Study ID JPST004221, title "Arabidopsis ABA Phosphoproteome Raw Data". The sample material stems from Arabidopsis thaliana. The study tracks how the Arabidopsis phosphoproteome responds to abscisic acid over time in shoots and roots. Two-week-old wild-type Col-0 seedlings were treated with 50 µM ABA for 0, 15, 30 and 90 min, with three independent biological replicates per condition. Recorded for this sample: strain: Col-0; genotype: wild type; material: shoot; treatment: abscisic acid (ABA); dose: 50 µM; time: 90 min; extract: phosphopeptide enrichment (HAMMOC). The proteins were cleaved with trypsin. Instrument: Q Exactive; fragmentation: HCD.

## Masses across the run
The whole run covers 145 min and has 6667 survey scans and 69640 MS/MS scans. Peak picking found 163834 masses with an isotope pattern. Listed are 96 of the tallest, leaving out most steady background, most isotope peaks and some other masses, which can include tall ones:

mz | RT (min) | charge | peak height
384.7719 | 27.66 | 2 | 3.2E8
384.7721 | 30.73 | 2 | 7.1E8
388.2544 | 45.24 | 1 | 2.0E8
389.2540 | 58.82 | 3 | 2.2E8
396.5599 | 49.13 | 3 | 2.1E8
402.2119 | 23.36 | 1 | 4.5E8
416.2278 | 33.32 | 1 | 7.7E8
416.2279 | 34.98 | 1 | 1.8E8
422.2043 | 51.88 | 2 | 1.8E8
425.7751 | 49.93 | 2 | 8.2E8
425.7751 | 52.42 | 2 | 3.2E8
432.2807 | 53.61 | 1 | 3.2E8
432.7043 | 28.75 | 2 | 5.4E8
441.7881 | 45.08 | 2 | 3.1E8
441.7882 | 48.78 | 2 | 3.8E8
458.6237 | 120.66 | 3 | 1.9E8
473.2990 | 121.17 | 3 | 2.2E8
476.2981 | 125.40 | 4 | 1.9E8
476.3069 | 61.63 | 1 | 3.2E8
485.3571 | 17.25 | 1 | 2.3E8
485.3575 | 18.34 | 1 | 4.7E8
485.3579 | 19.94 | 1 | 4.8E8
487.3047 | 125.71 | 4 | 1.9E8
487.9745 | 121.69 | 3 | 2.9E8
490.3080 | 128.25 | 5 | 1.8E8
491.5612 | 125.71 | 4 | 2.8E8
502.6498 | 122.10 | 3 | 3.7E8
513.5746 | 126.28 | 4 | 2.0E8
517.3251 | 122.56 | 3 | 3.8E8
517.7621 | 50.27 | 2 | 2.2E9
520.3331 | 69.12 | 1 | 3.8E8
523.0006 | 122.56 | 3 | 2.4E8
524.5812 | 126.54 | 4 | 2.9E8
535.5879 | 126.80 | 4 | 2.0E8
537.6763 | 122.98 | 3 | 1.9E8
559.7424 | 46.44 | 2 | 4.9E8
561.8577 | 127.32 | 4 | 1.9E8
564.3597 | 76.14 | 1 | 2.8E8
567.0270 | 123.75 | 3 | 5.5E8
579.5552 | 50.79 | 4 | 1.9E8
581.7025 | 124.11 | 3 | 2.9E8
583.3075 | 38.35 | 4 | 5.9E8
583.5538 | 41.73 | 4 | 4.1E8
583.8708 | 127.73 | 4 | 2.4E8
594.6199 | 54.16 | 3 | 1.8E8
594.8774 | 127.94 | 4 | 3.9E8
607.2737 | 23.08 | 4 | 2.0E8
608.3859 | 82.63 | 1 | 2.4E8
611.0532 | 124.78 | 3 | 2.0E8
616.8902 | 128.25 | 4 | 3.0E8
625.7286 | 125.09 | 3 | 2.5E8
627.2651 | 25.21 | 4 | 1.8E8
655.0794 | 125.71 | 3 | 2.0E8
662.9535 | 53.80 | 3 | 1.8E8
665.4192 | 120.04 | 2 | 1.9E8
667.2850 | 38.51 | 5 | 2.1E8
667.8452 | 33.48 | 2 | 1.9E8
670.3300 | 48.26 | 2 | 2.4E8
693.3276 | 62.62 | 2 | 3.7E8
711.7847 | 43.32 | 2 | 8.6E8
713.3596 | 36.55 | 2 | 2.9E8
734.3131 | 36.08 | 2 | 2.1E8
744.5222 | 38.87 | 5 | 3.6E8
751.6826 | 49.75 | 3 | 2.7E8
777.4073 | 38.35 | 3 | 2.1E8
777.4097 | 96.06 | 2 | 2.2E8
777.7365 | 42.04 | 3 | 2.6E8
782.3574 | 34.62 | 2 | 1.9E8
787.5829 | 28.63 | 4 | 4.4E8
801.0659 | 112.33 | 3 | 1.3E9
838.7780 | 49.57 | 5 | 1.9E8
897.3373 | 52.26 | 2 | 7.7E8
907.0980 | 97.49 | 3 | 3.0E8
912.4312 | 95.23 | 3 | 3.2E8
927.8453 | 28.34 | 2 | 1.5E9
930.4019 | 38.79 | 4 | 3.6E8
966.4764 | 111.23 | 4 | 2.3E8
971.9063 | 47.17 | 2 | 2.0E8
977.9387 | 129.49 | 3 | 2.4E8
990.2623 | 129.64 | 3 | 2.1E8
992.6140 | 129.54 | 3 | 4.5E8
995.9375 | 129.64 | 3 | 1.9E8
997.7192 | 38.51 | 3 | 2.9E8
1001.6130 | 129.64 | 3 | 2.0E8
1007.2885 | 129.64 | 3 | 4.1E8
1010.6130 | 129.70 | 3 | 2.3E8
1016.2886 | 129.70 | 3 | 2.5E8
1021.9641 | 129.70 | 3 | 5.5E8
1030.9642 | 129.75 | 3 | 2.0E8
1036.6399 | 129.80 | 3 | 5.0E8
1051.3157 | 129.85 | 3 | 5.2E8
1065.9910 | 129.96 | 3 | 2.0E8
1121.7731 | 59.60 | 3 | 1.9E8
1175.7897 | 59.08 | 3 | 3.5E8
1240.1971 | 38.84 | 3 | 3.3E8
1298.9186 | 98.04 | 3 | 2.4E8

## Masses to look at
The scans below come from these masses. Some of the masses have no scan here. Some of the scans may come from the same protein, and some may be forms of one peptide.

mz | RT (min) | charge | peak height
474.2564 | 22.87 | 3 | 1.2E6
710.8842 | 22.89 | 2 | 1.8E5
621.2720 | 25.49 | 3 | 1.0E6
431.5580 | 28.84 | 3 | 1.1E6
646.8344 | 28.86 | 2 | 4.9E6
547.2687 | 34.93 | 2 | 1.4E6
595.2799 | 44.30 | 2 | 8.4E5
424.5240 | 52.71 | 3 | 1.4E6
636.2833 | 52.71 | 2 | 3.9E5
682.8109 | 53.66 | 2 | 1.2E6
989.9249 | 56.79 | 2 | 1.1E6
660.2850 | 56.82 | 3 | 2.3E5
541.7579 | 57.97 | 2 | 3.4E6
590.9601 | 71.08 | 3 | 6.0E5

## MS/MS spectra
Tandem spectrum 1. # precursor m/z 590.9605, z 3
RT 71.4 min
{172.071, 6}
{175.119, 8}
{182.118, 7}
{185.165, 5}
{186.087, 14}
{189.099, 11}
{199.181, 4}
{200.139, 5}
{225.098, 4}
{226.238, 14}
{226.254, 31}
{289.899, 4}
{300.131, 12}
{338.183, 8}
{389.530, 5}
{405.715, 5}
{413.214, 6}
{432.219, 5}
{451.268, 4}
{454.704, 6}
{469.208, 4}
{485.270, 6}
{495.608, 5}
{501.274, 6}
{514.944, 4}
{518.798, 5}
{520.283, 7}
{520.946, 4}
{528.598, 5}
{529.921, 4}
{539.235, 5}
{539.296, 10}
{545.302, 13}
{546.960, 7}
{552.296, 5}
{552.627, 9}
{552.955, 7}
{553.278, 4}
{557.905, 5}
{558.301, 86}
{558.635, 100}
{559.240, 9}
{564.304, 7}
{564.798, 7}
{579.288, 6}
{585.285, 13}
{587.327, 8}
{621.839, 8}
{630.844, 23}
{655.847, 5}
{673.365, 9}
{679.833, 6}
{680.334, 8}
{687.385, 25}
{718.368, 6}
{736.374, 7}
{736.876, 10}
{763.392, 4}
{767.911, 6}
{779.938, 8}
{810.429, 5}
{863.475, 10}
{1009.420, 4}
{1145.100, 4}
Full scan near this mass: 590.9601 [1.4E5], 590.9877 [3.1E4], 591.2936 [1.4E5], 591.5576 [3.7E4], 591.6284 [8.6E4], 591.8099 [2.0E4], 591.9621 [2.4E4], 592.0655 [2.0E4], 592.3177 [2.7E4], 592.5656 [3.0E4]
Peptide: GGGQISHLLHQLS[Phospho]TSR, toss-up or GGGQISHLLHQLSTS[Phospho]R, long shot or GGGQISHLLHQLST[Phospho]SR, long shot
From: Protein TIFY 8 (TIFY8, Q84MB2)
Explained peaks, taking the likeliest candidate:
175.12,y1
454.70,y7^2
679.83,y11^2
736.37,y12^2
172.07,b3
300.13,b4
413.21,b5
863.48,b9
564.80,b11^2
432.22,y4-H3PO4
545.30,y5-H3PO4
673.37,y6-H3PO4
810.43,y7-H3PO4
405.72,y7-H3PO4^2
518.80,y9-H3PO4^2
587.33,y10-H3PO4^2
630.84,y11-H3PO4^2
687.39,y12-H3PO4^2
655.85,b13-H3PO4^2
558.30,precursor-H3PO4^3
585.29,precursor-NH3^3
186.09,internal GQ
225.10,internal SH
338.18,internal ISH
451.27,internal ISHL
558.64,precursor-H3PO4^3 M+1
680.33,y11^2 M+1
736.88,y12^2 M+1

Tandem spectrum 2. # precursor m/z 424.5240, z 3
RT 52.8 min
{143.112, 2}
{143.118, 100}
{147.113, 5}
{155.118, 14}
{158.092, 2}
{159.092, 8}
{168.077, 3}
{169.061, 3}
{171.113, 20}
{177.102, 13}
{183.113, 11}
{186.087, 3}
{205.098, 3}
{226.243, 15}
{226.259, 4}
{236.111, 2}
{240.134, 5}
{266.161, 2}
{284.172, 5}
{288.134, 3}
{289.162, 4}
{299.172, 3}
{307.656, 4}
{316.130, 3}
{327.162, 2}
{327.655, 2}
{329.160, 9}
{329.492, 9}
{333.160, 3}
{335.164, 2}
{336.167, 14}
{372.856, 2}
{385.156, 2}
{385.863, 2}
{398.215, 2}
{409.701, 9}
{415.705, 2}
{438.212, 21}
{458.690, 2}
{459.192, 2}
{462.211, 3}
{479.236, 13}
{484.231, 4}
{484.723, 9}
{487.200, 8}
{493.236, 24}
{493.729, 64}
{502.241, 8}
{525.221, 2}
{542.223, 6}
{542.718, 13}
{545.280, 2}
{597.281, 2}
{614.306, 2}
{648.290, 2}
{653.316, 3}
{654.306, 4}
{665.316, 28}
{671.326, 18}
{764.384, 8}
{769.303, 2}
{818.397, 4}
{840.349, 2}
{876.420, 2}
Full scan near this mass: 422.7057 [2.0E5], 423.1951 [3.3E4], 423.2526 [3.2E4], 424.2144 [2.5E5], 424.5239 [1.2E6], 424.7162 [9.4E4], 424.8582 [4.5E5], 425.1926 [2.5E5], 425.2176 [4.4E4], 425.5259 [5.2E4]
Peptide: GIQGFGS[Phospho]FNHK, near certain
From: ENTH domain-containing protein (C24_LOCUS14860, A0A5S9XIC9)
Explained peaks:
147.11,y1
284.17,y2
398.22,y3
545.28,y4
769.30,y6
385.16,y6^2
458.69,y7^2
487.20,y8^2
171.11,b2
299.17,b3
266.16,y2-H2O
614.31,y5-H3PO4
307.66,y5-H3PO4^2
671.33,y6-H3PO4
336.17,y6-H3PO4^2
818.40,y7-H3PO4
409.70,y7-H3PO4^2
438.21,y8-H3PO4^2
502.24,y9-H3PO4^2
542.22,y9-H2O^2
542.72,y9-NH3^2
143.12,a2
158.09,internal QG-CO
177.10,internal GF-CO
186.09,internal QG
205.10,internal GF

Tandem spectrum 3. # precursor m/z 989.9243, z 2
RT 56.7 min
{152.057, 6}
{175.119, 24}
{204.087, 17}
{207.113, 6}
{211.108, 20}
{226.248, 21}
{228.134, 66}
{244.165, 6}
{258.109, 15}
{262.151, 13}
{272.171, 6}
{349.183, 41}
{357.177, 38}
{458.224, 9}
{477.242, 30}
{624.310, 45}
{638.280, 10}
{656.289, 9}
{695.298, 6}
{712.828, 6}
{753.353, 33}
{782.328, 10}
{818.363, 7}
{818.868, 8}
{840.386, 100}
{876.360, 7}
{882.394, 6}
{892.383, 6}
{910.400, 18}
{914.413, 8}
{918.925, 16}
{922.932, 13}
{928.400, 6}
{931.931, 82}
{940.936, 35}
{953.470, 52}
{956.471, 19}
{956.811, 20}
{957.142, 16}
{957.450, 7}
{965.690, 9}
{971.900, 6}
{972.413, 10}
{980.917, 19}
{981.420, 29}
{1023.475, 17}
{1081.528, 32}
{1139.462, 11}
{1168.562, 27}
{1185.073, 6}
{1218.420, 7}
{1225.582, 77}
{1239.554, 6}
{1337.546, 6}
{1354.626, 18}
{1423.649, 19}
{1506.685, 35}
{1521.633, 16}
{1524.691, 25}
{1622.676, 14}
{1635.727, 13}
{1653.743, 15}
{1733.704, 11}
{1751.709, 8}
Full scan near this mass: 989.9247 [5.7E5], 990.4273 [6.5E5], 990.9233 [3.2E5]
Peptide: VQETS[Phospho]EGSQLSEFQSSR, near certain
From: Protein CROWDED NUCLEI 2 (CRWN2, Q9SAF6)
Explained peaks:
175.12,y1
262.15,y2
349.18,y3
477.24,y4
624.31,y5
753.35,y6
840.39,y7
953.47,y8
1081.53,y9
1168.56,y10
1225.58,y11
1354.63,y12
1521.63,y13
1622.68,y14
1751.71,y15
876.36,y15^2
228.13,b2
357.18,b3
458.22,b4
1139.46,b10
1423.65,y13-H3PO4
1524.69,y14-H3PO4
1653.74,y15-H3PO4
1733.70,y15-H2O
211.11,b2-NH3
656.29,b6-H3PO4
928.40,b9-H3PO4
940.94,precursor-H3PO4^2
980.92,precursor-H2O^2
258.11,internal QE
981.42,precursor-H2O^2 M+1

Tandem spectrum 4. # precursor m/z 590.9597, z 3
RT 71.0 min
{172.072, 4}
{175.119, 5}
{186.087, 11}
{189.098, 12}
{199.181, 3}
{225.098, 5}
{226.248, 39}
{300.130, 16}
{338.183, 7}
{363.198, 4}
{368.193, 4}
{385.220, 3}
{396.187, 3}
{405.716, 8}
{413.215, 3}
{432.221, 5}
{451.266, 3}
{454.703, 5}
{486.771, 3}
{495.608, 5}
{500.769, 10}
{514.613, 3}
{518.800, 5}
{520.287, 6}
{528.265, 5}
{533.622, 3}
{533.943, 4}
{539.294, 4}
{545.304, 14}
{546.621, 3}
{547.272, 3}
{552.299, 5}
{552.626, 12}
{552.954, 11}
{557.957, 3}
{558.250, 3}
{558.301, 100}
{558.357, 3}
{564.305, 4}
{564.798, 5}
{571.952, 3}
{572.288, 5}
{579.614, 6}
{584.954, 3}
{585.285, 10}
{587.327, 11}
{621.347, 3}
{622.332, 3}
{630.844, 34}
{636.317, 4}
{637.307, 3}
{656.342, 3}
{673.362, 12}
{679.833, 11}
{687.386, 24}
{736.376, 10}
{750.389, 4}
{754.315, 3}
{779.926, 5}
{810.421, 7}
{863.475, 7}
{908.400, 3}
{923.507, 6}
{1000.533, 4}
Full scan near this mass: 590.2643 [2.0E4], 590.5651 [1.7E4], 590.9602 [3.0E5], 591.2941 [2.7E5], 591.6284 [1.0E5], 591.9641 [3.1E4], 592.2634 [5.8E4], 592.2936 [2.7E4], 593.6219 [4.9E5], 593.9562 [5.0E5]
Peptide: GGGQISHLLHQLS[Phospho]TSR, very likely or GGGQISHLLHQLSTS[Phospho]R, long shot
From: Protein TIFY 8 (TIFY8, Q84MB2)
Explained peaks, taking the likeliest candidate:
175.12,y1
363.20,y3
908.40,y7
454.70,y7^2
636.32,y10^2
679.83,y11^2
736.38,y12^2
533.94,y13^3
571.95,y15^3
172.07,b3
300.13,b4
413.22,b5
637.31,b7
750.39,b8
863.48,b9
1000.53,b10
500.77,b10^2
564.80,b11^2
621.35,b12^2
432.22,y4-H3PO4
545.30,y5-H3PO4
673.36,y6-H3PO4
754.32,y6-NH3
810.42,y7-H3PO4
405.72,y7-H3PO4^2
923.51,y8-H3PO4
518.80,y9-H3PO4^2
587.33,y10-H3PO4^2
630.84,y11-H3PO4^2
687.39,y12-H3PO4^2
779.93,y14-H3PO4^2
396.19,b5-NH3
385.22,a5
558.30,precursor-H3PO4^3
584.95,precursor-H2O^3
585.29,precursor-NH3^3
186.09,internal GQ
225.10,internal SH
338.18,internal ISH
451.27,internal ISHL
572.29,y15^3 M+1

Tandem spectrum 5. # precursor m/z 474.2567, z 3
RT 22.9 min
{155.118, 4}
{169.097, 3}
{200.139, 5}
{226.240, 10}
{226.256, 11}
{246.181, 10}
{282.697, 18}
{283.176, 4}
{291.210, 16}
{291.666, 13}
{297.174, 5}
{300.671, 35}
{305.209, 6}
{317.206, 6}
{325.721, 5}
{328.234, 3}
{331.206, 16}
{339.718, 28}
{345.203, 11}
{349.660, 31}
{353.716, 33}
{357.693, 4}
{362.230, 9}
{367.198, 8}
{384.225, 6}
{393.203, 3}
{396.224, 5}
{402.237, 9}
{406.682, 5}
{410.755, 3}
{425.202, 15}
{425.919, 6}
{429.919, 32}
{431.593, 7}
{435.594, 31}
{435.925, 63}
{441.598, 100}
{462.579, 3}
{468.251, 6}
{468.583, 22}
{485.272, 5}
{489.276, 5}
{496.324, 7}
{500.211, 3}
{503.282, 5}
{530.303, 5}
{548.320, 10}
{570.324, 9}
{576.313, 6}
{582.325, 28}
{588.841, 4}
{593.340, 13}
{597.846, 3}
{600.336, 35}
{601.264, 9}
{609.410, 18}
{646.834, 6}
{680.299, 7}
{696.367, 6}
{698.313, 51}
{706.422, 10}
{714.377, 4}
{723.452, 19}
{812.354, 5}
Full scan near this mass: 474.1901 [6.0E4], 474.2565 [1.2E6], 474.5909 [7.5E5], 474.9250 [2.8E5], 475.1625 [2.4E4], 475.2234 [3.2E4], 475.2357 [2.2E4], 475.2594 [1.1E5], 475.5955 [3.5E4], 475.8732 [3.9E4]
Peptide: KAKPALNPTSS[Phospho]VK, likely or KAKPALNPTS[Phospho]SVK, long shot
From: Protein CROWDED NUCLEI 2 (CRWN2, Q9SAF6)
Explained peaks, taking the likeliest candidate:
246.18,y2
500.21,y4
601.26,y5
698.31,y6
349.66,y6^2
812.35,y7
406.68,y7^2
646.83,y12^2
200.14,b2
328.23,b3
496.32,b5
609.41,b6
305.21,b6^2
723.45,b7
362.23,b7^2
410.76,b8^2
402.24,y4-H3PO4
503.28,y5-H3PO4
600.34,y6-H3PO4
680.30,y6-H2O
300.67,y6-H3PO4^2
714.38,y7-H3PO4
357.69,y7-H3PO4^2
597.85,y12-H3PO4^2
706.42,b7-NH3
353.72,b7-NH3^2
588.84,b12-H3PO4^2
441.60,precursor-H3PO4^3
468.25,precursor-H2O^3
468.58,precursor-NH3^3
169.10,internal PA
396.22,internal PALN

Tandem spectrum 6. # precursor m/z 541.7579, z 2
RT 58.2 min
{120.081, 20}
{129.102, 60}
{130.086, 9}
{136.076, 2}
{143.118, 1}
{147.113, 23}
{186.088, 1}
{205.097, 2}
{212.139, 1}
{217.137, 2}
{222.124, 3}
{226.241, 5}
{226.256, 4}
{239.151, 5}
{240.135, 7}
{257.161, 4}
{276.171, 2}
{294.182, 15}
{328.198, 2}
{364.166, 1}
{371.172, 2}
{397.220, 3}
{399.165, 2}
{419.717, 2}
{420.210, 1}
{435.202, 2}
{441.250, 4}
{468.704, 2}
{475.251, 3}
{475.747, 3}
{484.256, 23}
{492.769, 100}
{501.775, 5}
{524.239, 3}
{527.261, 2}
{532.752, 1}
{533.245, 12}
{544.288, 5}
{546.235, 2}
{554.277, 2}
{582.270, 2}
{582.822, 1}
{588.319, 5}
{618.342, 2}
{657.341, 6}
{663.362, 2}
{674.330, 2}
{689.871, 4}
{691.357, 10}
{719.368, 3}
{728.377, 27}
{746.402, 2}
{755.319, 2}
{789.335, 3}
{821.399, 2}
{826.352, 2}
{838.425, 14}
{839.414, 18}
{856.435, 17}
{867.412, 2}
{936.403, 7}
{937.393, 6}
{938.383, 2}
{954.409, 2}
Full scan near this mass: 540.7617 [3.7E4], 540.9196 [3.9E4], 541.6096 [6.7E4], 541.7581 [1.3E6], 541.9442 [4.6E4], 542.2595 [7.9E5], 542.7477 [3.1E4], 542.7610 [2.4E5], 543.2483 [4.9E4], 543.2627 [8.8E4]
Peptide: KQAS[Phospho]FFFK, near certain
From: ENTH domain-containing protein (C24_LOCUS14860, A0A5S9XIC9)
Explained peaks:
147.11,y1
294.18,y2
441.25,y3
588.32,y4
755.32,y5
826.35,y6
954.41,y7
257.16,b2
328.20,b3
789.34,b6
936.40,b7
468.70,b7^2
129.10,y1-H2O
130.09,y1-NH3
276.17,y2-H2O
657.34,y5-H3PO4
728.38,y6-H3PO4
856.44,y7-H3PO4
937.39,y7-NH3
239.15,b2-H2O
240.14,b2-NH3
397.22,b4-H3PO4
544.29,b5-H3PO4
691.36,b6-H3PO4
838.43,b7-H3PO4
419.72,b7-H3PO4^2
492.77,precursor-H3PO4^2
532.75,precursor-H2O^2
533.25,precursor-NH3^2
120.08,Imm-F

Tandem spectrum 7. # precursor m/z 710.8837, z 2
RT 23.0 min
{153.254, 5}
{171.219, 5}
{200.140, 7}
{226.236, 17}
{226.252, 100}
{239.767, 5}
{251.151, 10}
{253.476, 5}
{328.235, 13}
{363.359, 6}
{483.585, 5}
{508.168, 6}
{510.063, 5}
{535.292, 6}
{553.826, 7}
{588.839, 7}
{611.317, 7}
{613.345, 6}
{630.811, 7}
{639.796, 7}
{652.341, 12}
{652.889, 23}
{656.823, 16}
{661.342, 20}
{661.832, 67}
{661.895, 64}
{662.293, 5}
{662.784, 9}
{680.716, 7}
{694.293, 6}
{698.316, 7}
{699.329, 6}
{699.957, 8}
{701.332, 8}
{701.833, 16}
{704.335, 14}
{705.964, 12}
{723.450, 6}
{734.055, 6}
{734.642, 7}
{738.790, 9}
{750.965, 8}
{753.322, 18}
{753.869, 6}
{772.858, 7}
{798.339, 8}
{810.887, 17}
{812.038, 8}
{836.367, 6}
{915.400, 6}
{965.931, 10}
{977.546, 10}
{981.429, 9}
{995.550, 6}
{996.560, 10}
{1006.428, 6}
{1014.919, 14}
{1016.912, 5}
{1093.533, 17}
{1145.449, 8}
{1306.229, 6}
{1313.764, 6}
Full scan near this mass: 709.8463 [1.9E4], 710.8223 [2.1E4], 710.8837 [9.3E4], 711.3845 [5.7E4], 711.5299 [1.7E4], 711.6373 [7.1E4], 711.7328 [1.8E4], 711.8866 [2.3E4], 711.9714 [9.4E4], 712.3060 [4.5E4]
Peptide: KAKPALNPTS[Phospho]SVK, toss-up or KAKPALNPTSS[Phospho]VK, long shot or KAKPALNPT[Phospho]SSVK, long shot
From: Protein CROWDED NUCLEI 2 (CRWN2, Q9SAF6)
Explained peaks, taking the likeliest candidate:
698.32,y6
1093.53,y10
611.32,y11^2
200.14,b2
328.24,b3
723.45,b7
995.55,y10-H3PO4
588.84,b12-H3PO4^2
661.90,precursor-H3PO4^2

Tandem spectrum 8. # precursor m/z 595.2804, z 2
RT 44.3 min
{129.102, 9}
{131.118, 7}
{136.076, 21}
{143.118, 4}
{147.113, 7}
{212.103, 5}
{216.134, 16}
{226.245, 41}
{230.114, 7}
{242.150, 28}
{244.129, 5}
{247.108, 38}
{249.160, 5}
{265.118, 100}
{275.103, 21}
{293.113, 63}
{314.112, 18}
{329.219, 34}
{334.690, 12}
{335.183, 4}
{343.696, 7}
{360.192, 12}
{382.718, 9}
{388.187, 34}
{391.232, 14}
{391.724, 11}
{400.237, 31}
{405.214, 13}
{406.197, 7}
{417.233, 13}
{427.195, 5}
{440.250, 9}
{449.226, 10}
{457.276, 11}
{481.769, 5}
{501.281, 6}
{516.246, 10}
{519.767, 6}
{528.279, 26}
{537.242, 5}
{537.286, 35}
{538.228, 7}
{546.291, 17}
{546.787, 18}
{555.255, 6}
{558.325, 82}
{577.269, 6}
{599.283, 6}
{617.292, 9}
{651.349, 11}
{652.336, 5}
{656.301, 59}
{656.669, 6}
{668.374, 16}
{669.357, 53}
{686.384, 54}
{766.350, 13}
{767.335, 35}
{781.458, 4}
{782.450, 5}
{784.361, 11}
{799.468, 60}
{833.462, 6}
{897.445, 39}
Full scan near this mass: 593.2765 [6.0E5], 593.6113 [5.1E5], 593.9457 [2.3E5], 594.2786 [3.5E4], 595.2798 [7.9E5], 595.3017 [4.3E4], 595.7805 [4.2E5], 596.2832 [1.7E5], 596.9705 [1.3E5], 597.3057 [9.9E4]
Peptide: EYLQTQIS[Phospho]K, near certain
From: Phosphoinositide phospholipase C 1 (PLC1, Q39032)
Explained peaks:
147.11,y1
314.11,y2
427.20,y3
555.26,y4
656.30,y5
784.36,y6
897.45,y7
449.23,y7^2
293.11,b2
406.20,b3
129.10,y1-H2O
216.13,y2-H3PO4
329.22,y3-H3PO4
457.28,y4-H3PO4
537.24,y4-H2O
538.23,y4-NH3
558.33,y5-H3PO4
686.38,y6-H3PO4
766.35,y6-H2O
767.34,y6-NH3
343.70,y6-H3PO4^2
799.47,y7-H3PO4
400.24,y7-H3PO4^2
481.77,y8-H3PO4^2
275.10,b2-H2O
388.19,b3-H2O
516.25,b4-H2O
617.29,b5-H2O
265.12,a2
546.29,precursor-H3PO4^2
212.10,internal QT-H2O
230.11,internal QT
242.15,internal LQ
405.21,internal YLQ
136.08,Imm-Y

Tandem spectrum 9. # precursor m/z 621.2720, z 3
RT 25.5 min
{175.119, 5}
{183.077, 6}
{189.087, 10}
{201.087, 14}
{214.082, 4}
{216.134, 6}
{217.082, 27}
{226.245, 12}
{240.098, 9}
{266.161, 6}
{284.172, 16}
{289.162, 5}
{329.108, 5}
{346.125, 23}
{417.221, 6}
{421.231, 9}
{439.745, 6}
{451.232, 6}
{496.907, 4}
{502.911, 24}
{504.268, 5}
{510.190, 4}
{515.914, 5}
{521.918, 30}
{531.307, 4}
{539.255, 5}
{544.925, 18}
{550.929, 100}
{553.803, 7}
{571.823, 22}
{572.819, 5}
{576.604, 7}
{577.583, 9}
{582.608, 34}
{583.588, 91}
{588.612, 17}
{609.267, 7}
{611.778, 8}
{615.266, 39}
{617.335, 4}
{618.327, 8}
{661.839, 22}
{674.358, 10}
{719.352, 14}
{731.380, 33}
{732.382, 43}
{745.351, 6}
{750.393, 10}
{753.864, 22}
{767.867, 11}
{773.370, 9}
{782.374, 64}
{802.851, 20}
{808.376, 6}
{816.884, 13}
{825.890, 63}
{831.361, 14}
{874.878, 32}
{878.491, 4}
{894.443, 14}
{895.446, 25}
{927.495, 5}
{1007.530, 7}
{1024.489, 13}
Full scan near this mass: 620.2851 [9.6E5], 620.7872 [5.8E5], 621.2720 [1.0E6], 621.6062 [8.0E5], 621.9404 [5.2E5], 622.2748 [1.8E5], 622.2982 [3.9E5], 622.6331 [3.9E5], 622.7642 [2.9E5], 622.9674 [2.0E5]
Peptide: [Acetyl]-ASGS[Phospho]DSEVEKESIHHK, very likely
From: hypothetical protein (AT9943_LOCUS8568, A0A7G2EGL1)
Explained peaks:
284.17,y2
421.23,y3
750.39,y6
878.49,y7
439.75,y7^2
1007.53,y8
504.27,y8^2
553.80,y9^2
618.33,y10^2
661.84,y11^2
719.35,y12^2
802.85,y13^2
831.36,y14^2
874.88,y15^2
583.59,y15^3
201.09,b2
266.16,y2-H2O
732.38,y6-H2O
753.86,y13-H3PO4^2
782.37,y14-H3PO4^2
825.89,y15-H3PO4^2
183.08,b2-H2O
240.10,b3-H2O
588.61,precursor-H3PO4^3
615.27,precursor-H2O^3
Apparently also in the isolation window: TDEYGGSLQNR, charge 2, m/z 620.28; its peaks: y1 175.12, b2 217.08, y2 289.16, b3 346.13, y3 417.22, y5 617.34, y6 674.36, y7 731.38, y8 894.44

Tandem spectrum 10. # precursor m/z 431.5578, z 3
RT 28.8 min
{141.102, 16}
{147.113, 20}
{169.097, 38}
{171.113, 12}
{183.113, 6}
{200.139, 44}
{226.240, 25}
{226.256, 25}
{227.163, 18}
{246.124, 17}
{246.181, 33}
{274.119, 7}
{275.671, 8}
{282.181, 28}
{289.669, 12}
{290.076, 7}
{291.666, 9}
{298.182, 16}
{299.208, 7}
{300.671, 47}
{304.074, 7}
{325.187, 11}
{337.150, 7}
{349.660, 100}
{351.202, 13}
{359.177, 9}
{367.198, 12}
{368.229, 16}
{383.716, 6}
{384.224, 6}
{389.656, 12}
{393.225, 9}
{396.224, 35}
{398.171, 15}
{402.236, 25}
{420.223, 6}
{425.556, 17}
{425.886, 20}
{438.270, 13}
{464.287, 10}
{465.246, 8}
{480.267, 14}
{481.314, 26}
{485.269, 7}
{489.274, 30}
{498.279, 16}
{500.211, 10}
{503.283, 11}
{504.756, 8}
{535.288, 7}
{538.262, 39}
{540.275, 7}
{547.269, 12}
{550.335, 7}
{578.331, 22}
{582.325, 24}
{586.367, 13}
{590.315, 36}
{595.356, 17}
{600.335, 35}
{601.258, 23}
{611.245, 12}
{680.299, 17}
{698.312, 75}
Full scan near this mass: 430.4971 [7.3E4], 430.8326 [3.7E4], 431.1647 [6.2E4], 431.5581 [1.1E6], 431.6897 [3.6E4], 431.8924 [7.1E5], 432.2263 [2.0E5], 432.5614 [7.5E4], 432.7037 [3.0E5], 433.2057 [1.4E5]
Peptide: AKPALNPTSS[Phospho]VK, toss-up or AKPALNPTS[Phospho]SVK, long shot
From: Protein CROWDED NUCLEI 2 (CRWN2, Q9SAF6)
Explained peaks, taking the likeliest candidate:
147.11,y1
246.18,y2
500.21,y4
601.26,y5
698.31,y6
349.66,y6^2
547.27,y10^2
200.14,b2
368.23,b4
481.31,b5
595.36,b6
298.18,b6^2
402.24,y4-H3PO4
503.28,y5-H3PO4
600.34,y6-H3PO4
680.30,y6-H2O
300.67,y6-H3PO4^2
398.17,y7-NH3^2
498.28,y10-H3PO4^2
538.26,y10-H2O^2
183.11,b2-NH3
351.20,b4-NH3
464.29,b5-NH3
578.33,b6-NH3
289.67,b6-NH3^2
425.56,precursor-H2O^3
425.89,precursor-NH3^3
141.10,internal PA-CO
169.10,internal PA
282.18,internal PAL
325.19,internal LNP
396.22,internal PALN

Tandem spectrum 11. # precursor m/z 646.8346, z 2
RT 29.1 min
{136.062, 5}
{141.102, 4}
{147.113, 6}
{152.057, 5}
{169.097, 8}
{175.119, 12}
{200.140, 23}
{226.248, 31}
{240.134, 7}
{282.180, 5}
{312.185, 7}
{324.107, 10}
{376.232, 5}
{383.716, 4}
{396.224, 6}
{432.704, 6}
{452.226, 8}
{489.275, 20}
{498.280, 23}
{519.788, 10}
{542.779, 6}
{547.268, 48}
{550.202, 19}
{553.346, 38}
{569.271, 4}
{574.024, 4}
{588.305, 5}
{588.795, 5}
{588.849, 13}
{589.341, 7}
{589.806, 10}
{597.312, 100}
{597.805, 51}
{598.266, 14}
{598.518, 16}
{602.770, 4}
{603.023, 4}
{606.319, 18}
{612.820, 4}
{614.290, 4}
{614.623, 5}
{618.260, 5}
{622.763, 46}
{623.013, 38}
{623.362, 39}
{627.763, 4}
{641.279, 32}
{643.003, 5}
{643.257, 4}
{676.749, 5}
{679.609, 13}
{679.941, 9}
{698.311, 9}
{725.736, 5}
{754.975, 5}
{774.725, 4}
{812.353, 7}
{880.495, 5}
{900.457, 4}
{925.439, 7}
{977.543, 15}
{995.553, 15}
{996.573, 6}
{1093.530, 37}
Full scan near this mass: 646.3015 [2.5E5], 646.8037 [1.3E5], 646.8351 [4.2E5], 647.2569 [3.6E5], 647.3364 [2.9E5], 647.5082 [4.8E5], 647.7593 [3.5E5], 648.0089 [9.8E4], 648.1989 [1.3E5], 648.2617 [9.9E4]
Peptide: AKPALNPTSS[Phospho]VK, likely or AKPALNPTS[Phospho]SVK, long shot or AKPALNPT[Phospho]SSVK, long shot
From: Protein CROWDED NUCLEI 2 (CRWN2, Q9SAF6)
Explained peaks, taking the likeliest candidate:
147.11,y1
698.31,y6
812.35,y7
925.44,y8
1093.53,y10
547.27,y10^2
200.14,b2
880.50,b9
995.55,y10-H3PO4
498.28,y10-H3PO4^2

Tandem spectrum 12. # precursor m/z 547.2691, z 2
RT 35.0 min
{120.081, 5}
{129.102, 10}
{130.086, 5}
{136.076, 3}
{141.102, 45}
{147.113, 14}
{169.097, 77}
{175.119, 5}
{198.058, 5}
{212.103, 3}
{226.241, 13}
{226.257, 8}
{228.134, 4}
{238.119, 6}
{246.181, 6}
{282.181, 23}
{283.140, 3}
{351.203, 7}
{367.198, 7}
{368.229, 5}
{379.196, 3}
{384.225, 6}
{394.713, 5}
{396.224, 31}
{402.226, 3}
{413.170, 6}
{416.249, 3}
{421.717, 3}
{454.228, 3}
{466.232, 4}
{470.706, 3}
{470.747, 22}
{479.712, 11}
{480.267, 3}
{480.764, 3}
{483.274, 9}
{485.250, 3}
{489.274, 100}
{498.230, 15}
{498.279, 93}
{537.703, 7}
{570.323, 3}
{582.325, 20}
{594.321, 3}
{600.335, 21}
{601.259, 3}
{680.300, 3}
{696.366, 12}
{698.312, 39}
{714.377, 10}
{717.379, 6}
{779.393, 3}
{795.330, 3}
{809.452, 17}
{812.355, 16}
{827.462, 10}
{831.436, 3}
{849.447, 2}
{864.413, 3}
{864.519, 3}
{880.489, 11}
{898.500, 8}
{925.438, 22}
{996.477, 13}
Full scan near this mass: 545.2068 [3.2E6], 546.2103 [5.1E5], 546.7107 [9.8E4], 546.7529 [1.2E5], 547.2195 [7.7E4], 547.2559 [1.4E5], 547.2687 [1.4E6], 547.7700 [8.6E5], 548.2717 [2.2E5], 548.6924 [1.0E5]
Peptide: PALNPTS[Phospho]SVK, toss-up or PALNPTSS[Phospho]VK, toss-up
From: Protein CROWDED NUCLEI 2 (CRWN2, Q9SAF6)
Explained peaks, taking the likeliest candidate:
147.11,y1
246.18,y2
601.26,y5
698.31,y6
812.36,y7
925.44,y8
996.48,y9
169.10,b2
282.18,b3
396.22,b4
594.32,b6
129.10,y1-H2O
130.09,y1-NH3
600.34,y6-H3PO4
680.30,y6-H2O
714.38,y7-H3PO4
795.33,y7-NH3
827.46,y8-H3PO4
898.50,y9-H3PO4
379.20,b4-NH3
849.45,b9-H3PO4
141.10,a2
368.23,a4
498.28,precursor-H3PO4^2
212.10,internal NP
228.13,internal LN

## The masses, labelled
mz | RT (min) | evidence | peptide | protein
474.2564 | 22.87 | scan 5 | KAKPALNPTSS[Phospho]VK (site uncertain) | CRWN2
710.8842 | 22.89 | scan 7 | KAKPALNPTS[Phospho]SVK (site uncertain) | CRWN2
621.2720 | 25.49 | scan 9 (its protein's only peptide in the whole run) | [Acetyl]-ASGS[Phospho]DSEVEKESIHHK | hypothetical protein (A0A7G2EGL1) (rests on one peptide)
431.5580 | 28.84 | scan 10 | AKPALNPTSS[Phospho]VK (site uncertain) | CRWN2
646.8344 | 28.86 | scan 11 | AKPALNPTSS[Phospho]VK (site uncertain) | CRWN2
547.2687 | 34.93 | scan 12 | PALNPTS[Phospho]SVK (site uncertain) | CRWN2
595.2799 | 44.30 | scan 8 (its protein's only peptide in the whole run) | EYLQTQIS[Phospho]K | PLC1 (rests on one peptide)
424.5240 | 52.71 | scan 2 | GIQGFGS[Phospho]FNHK | ENTH domain-containing protein (A0A5S9XIC9)
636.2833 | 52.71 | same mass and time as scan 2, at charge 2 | GIQGFGS[Phospho]FNHK | ENTH domain-containing protein (A0A5S9XIC9)
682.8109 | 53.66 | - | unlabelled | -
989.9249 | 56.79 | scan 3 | VQETS[Phospho]EGSQLSEFQSSR | CRWN2
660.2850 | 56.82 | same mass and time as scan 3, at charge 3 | VQETS[Phospho]EGSQLSEFQSSR | CRWN2
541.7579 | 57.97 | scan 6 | KQAS[Phospho]FFFK | ENTH domain-containing protein (A0A5S9XIC9)
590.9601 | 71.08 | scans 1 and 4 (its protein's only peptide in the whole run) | GGGQISHLLHQLS[Phospho]TSR (site uncertain) | TIFY8 (rests on one peptide)

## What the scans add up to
- Scans 2 and 6: 2 peptides of ENTH domain-containing protein (C24_LOCUS14860, A0A5S9XIC9). These scans cover residues 23-30 and 180-190 of its 308 residues.
- Scans 3, 5, 7, 10, 11 and 12: 4 peptides of Protein CROWDED NUCLEI 2 (CRWN2, Q9SAF6). These scans cover residues 901-917 and 925-937 of its 1128 residues.